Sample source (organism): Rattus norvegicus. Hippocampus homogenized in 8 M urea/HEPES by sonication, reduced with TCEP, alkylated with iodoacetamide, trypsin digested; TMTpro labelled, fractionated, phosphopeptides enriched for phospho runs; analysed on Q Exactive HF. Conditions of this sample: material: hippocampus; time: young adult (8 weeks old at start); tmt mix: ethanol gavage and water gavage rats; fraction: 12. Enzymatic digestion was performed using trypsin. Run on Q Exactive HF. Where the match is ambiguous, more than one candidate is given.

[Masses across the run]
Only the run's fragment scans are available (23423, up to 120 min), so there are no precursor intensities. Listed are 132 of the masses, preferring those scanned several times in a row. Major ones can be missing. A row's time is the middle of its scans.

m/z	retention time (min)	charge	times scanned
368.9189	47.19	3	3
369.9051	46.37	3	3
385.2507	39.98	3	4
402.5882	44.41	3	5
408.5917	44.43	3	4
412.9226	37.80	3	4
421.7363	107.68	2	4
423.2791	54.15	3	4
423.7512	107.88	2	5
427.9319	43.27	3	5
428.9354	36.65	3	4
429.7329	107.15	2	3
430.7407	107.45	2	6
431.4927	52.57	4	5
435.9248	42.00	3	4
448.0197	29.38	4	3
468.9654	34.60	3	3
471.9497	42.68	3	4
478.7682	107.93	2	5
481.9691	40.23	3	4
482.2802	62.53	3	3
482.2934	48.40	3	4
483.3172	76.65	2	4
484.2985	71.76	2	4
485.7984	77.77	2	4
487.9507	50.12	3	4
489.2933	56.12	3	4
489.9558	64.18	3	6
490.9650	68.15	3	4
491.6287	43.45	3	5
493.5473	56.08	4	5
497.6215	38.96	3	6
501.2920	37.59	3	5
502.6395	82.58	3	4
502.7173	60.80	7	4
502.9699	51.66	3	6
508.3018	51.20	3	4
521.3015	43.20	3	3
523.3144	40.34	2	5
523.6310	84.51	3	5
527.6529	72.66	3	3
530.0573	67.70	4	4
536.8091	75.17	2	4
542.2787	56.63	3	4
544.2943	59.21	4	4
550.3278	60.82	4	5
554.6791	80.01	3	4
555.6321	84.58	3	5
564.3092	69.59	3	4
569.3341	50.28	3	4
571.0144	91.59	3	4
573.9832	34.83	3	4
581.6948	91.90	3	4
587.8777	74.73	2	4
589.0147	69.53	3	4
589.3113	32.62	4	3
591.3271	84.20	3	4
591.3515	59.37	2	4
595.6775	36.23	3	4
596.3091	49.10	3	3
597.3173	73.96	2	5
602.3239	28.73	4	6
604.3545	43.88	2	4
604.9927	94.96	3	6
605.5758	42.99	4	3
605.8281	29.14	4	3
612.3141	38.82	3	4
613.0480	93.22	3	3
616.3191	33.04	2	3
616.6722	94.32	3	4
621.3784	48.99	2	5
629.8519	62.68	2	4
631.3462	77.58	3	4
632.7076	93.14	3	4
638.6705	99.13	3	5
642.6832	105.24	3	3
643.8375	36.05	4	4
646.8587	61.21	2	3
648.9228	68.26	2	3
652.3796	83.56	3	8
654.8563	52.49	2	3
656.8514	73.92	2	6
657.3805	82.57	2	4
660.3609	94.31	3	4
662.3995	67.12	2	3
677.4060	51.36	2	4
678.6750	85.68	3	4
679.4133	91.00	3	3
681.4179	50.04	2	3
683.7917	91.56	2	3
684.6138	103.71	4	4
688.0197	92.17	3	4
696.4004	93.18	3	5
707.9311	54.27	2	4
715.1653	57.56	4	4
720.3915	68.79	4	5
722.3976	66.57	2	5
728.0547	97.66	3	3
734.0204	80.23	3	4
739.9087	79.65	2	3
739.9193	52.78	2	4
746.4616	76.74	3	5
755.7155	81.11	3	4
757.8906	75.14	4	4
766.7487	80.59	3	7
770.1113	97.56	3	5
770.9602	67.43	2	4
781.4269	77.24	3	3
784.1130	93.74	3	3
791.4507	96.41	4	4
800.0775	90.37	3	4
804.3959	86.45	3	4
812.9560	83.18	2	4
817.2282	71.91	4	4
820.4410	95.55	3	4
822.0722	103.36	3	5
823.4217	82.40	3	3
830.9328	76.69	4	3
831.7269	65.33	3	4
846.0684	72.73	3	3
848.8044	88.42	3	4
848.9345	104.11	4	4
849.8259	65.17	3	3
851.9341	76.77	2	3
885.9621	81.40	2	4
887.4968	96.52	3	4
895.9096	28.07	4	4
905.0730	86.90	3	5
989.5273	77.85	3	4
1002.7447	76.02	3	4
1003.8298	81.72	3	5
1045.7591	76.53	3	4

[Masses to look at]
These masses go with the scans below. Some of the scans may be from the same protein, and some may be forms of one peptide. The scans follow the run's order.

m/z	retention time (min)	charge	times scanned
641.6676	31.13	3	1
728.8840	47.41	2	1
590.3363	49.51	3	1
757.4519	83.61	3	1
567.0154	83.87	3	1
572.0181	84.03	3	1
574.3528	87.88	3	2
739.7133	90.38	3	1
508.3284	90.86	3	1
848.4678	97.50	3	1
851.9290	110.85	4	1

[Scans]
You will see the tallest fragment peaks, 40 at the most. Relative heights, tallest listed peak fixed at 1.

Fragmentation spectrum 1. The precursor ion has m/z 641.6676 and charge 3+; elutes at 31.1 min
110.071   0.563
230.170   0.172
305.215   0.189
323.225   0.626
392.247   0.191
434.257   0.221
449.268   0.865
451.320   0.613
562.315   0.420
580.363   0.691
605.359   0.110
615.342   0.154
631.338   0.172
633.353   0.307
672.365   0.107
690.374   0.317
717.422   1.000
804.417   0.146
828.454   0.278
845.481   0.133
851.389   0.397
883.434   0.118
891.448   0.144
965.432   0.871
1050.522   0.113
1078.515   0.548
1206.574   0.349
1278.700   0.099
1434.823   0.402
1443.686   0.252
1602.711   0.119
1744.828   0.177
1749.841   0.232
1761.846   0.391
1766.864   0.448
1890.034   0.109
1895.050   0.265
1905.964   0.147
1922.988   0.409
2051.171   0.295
Peak labels: 110.071 Imm-H, 305.215 whole tag, 434.257 b1, 451.320 y1, 562.315 b2, 580.363 y2, 717.422 y3, 828.454 y4-NH3, 845.481 y4, 851.389 b4, 965.432 b5, 1050.522 a6, 1078.515 b6, 1206.574 b7, 1922.988 parent
Proposed sequence: [TMTpro]-EQC[Carbamidomethyl]ENLQHEK[TMTpro] (very high)
Source protein: GRIP and coiled-coil domain-containing protein 2 (Gcc2, D3ZZL9)

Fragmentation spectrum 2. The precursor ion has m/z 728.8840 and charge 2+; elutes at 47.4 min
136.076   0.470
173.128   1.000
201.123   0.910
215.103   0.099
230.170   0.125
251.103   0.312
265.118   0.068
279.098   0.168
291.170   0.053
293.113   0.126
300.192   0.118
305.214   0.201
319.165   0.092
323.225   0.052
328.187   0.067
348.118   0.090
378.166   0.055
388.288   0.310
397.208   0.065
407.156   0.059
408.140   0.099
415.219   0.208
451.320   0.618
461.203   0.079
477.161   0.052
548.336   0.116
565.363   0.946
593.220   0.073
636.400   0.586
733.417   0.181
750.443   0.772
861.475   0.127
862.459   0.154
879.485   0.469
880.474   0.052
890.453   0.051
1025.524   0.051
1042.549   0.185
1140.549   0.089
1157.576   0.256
Peak labels: 136.076 Imm-Y, 173.128 a2, 201.123 b2, 215.103 internal VD, 251.103 internal DY-CO, 265.118 internal YE-CO, 279.098 internal DY, 293.113 internal YE, 300.192 b3, 305.214 whole tag, 328.187 internal LVD, 378.166 internal VDY, 397.208 b4-H2O, 407.156 internal YEN, 408.140 internal DYE, 415.219 b4, 451.320 y1, 548.336 y2-NH3, 565.363 y2, 636.400 y3, 733.417 y4-NH3, 750.443 y4, 861.475 y5-H2O, 862.459 y5-NH3, 879.485 y5, 1025.524 y6-NH3, 1042.549 y6, 1140.549 y7-NH3, 1157.576 y7
Proposed sequence: SLVDYENANK[TMTpro] (very high)
Source protein: Sorting nexin (Snx6, F7FPM8)

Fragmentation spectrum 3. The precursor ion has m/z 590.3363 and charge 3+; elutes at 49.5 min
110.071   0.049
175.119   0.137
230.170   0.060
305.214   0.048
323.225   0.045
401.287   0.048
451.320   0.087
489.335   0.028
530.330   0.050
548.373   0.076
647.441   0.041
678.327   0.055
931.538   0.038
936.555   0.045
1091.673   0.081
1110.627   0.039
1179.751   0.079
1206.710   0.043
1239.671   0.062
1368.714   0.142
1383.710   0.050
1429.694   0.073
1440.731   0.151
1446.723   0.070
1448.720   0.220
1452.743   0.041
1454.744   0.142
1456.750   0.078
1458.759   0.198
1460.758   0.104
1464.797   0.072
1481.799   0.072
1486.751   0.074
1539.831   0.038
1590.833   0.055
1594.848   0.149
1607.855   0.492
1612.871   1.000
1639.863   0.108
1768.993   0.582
Peak labels: 175.119 y1, 305.214 whole tag, 401.287 y3, 530.330 y4, 678.327 b3, 1091.673 y6, 1110.627 b4, 1206.710 y7, 1239.671 b5, 1368.714 b6, 1481.799 b7, 1768.993 parent
Proposed sequence: [TMTpro]-EEDK[TMTpro]EELLR (very high)
Source protein: Mitogen-activated protein kinase 4 (Mapk4, Q63454)

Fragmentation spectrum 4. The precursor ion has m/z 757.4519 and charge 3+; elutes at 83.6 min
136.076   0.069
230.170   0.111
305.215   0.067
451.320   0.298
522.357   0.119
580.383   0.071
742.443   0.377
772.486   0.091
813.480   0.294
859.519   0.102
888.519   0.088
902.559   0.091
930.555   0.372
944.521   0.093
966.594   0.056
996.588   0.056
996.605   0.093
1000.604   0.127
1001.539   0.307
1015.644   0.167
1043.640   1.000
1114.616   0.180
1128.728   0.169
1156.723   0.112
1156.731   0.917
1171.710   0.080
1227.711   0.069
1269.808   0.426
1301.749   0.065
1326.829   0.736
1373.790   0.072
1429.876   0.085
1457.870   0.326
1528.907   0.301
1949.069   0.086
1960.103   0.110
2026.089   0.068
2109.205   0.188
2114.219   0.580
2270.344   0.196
Peak labels: no assignments
Proposed sequence: unknown

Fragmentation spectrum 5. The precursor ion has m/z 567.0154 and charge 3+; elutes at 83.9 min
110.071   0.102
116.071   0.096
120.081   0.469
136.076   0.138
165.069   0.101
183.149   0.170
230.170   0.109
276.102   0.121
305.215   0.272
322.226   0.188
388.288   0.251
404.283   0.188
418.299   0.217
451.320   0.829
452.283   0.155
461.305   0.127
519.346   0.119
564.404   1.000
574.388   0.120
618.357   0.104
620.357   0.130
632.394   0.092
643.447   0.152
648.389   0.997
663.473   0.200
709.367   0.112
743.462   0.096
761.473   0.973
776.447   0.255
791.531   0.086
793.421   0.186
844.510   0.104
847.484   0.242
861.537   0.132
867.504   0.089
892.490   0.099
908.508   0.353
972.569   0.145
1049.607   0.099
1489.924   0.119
Peak labels: 276.102 internal M[Oxidation]Q, 305.215 whole tag, 418.299 b1, 451.320 y1, 519.346 b2, 564.404 y2, 648.389 b3, 663.473 y3, 743.462 b4-H2O, 761.473 b4, 791.531 y4, 844.510 b5-CH4SO, 908.508 b5, 972.569 b6-CH4SO
Proposed sequence: [TMTpro]-ITELM[Oxidation]QVLK[TMTpro] (very high)
Source protein: ATP-binding cassette sub-family D member 3 (Abcd3, P16970)

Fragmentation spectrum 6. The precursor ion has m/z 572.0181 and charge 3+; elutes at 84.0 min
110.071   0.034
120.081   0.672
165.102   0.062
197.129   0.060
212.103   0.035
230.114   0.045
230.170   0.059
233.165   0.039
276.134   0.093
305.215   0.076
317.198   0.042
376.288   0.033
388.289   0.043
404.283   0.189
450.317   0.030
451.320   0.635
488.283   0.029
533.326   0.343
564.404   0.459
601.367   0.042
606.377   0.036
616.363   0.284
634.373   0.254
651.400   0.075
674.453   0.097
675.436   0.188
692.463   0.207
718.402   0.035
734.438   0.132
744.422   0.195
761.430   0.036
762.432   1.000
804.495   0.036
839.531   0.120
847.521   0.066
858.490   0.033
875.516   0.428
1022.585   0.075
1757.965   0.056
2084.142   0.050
Peak labels: 120.081 Imm-F, 212.103 internal TQ-H2O, 230.114 internal TQ, 276.134 internal FQ, 305.215 whole tag, 376.288 a1, 404.283 b1, 451.320 y1, 533.326 b2, 564.404 y2, 606.377 a3, 616.363 b3-H2O, 634.373 b3, 674.453 y3-H2O, 675.436 y3-NH3, 692.463 y3, 734.438 a4, 744.422 b4-H2O, 762.432 b4, 839.531 y4, 847.521 a5, 858.490 b5-NH3, 875.516 b5, 1022.585 b6
Proposed sequence: [TMTpro]-VETQLFQLK[TMTpro] (very high)
Source protein: GRIP and coiled-coil domain-containing protein 2 (Gcc2, D3ZZL9)

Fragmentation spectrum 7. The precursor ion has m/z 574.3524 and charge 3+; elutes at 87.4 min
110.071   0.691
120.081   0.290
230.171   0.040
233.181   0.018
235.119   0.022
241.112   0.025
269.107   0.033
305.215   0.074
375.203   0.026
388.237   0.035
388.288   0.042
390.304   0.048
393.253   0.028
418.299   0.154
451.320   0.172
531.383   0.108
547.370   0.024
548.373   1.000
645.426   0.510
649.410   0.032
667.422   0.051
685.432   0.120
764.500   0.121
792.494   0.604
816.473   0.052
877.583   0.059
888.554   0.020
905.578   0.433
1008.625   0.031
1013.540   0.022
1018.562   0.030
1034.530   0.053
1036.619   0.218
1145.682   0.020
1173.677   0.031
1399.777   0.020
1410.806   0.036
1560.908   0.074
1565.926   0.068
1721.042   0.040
Peak labels: 110.071 Imm-H, 120.081 Imm-F, 235.119 internal HP, 241.112 internal MH-CO, 269.107 internal MH, 305.215 whole tag, 375.203 internal LNF, 390.304 a1, 418.299 b1, 451.320 y1, 531.383 b2, 548.373 y2, 645.426 b3, 667.422 y3-H2O, 685.432 y3, 764.500 a4, 792.494 b4, 816.473 y4, 877.583 a5, 888.554 b5-NH3, 905.578 b5, 1008.625 a6, 1036.619 b6, 1145.682 a7, 1173.677 b7, 1721.042 parent
Proposed sequence: [TMTpro]-ILNFLMHPK[TMTpro] (very high)
Source protein: Protein DEK (Dek, Q6AXS3)

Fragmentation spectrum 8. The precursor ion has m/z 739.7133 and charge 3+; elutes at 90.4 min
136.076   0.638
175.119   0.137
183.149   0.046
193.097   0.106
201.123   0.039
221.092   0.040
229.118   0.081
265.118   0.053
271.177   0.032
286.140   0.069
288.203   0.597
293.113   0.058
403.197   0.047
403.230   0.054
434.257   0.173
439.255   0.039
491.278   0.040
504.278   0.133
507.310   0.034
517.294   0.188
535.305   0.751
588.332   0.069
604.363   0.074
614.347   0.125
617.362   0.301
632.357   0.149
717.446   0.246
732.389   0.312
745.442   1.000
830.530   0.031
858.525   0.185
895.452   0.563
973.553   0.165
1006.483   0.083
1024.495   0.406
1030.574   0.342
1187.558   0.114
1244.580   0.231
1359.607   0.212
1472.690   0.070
Peak labels: 136.076 Imm-Y, 175.119 y1, 193.097 internal GY-CO, 201.123 internal LD-CO, 221.092 internal GY, 229.118 internal LD, 265.118 internal YE-CO, 271.177 y2-NH3, 286.140 internal LDG, 288.203 y2, 293.113 internal YE, 403.230 y3, 434.257 b1, 439.255 internal PILD, 504.278 y4, 507.310 a2, 517.294 b2-H2O, 535.305 b2, 604.363 a3, 614.347 b3-H2O, 617.362 y5, 632.357 b3, 717.446 a4, 732.389 y6, 745.442 b4, 830.530 a5, 858.525 b5, 895.452 y7, 973.553 b6, 1006.483 y8-H2O, 1024.495 y8, 1030.574 b7, 1187.558 y9, 1244.580 y10, 1359.607 y11, 1472.690 y12
Proposed sequence: [TMTpro]-ETPILDGYEYDITDLR (very high)
Source protein: RCG46046 (Astn1, A6ID38)

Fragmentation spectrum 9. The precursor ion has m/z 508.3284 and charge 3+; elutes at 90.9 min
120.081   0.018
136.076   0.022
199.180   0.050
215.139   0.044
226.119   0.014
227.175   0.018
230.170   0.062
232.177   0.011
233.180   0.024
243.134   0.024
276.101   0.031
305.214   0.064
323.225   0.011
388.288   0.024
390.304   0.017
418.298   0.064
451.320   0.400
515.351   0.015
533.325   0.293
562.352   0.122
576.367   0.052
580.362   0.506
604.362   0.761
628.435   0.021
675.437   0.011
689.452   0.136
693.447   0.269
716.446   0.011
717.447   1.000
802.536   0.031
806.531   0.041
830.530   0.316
Peak labels: 199.180 internal LL-CO, 215.139 internal LE-CO, 227.175 internal LL, 243.134 internal LE, 305.214 whole tag, 390.304 a1, 418.298 b1, 451.320 y1, 533.325 b2, 562.352 y2-H2O, 576.367 a3, 580.362 y2, 604.362 b3, 675.437 y3-H2O, 689.452 a4, 693.447 y3, 717.447 b4, 802.536 a5, 806.531 y4, 830.530 b5
Proposed sequence: [TMTpro]-LDALLLEK[TMTpro] (very high)
Source protein: GRIP and coiled-coil domain-containing protein 2 (Gcc2, D3ZZL9)

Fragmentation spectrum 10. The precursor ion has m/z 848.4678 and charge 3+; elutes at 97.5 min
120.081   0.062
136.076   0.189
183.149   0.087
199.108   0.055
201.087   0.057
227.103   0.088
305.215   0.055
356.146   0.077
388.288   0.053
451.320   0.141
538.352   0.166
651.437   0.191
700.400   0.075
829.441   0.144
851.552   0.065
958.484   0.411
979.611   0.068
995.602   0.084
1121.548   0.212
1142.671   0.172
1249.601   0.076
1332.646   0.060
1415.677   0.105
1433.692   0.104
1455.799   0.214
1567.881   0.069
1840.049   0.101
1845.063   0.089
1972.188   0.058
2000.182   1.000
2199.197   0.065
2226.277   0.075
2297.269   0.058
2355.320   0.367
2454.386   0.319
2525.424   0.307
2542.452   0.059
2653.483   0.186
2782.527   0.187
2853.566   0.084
Peak labels: 120.081 Imm-F, 136.076 Imm-Y, 305.215 whole tag, 451.320 y1, 538.352 y2, 651.437 y3, 700.400 b3, 829.441 b4, 851.552 y5, 958.484 b5, 979.611 y7, 1121.548 b6, 1249.601 b7, 1332.646 b8-H2O, 1433.692 b9-H2O
Proposed sequence: [TMTpro]-TFFEEYQTTLGASILSK[TMTpro] (very high)
Source protein: Rab7b, member RAS oncogene family (Rab7b, A0A8I5ZVT9)

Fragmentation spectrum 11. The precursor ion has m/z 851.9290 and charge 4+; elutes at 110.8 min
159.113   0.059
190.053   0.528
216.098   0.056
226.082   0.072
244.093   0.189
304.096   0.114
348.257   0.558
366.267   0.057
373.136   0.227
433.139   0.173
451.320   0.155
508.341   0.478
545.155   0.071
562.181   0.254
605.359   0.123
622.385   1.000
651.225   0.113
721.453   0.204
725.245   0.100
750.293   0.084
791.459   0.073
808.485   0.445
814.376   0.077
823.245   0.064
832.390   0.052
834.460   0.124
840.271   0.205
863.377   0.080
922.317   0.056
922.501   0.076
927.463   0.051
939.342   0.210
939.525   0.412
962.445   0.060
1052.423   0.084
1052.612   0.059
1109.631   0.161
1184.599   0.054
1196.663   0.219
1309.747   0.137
Peak labels: 190.053 b1, 216.098 internal GTG, 226.082 internal NE-H2O, 244.093 internal NE, 304.096 b2, 373.136 internal NEE, 433.139 b3, 451.320 y1, 508.341 y2, 545.155 b4-NH3, 562.181 b4, 605.359 y3-NH3, 622.385 y3, 721.453 y4, 725.245 b5, 791.459 y5-NH3, 808.485 y5, 823.245 b6-NH3, 840.271 b6, 922.317 b7-NH3, 922.501 y6-NH3, 939.342 b7, 939.525 y6, 1052.423 b8, 1052.612 y7, 1109.631 y8, 1196.663 y9, 1309.747 y10
Proposed sequence: [Acetyl]-M[Oxidation]NEEYDVIVLGTGLTEC[Carbamidomethyl]ILSGIMSVNGK[TMTpro] (very high)
Source protein: Rab GDP dissociation inhibitor beta (Gdi2, P50399)

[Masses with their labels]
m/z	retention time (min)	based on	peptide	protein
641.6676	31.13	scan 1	[TMTpro]-EQC[Carbamidomethyl]ENLQHEK[TMTpro]	Gcc2
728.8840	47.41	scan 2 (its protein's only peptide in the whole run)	SLVDYENANK[TMTpro]	Snx6 (rests on one peptide)
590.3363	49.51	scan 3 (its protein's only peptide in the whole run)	[TMTpro]-EEDK[TMTpro]EELLR	Mapk4 (rests on one peptide)
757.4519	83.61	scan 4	unknown	-
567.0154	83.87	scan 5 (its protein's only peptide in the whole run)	[TMTpro]-ITELM[Oxidation]QVLK[TMTpro]	Abcd3 (rests on one peptide)
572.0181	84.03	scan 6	[TMTpro]-VETQLFQLK[TMTpro]	Gcc2
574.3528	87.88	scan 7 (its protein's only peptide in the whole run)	[TMTpro]-ILNFLMHPK[TMTpro]	Dek (rests on one peptide)
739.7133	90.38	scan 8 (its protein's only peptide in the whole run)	[TMTpro]-ETPILDGYEYDITDLR	Astn1 (rests on one peptide)
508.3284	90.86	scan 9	[TMTpro]-LDALLLEK[TMTpro]	Gcc2
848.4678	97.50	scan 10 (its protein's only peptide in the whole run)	[TMTpro]-TFFEEYQTTLGASILSK[TMTpro]	Rab7b (rests on one peptide)
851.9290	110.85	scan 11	[Acetyl]-M[Oxidation]NEEYDVIVLGTGLTEC[Carbamidomethyl]ILSGIMSVNGK[TMTpro]	Gdi2

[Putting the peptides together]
- Scans 1, 6 and 9: 3 peptides of GRIP and coiled-coil domain-containing protein 2 (Gcc2, D3ZZL9). These scans cover residues 77-84, 459-468 and 1459-1467 of its 1679 residues.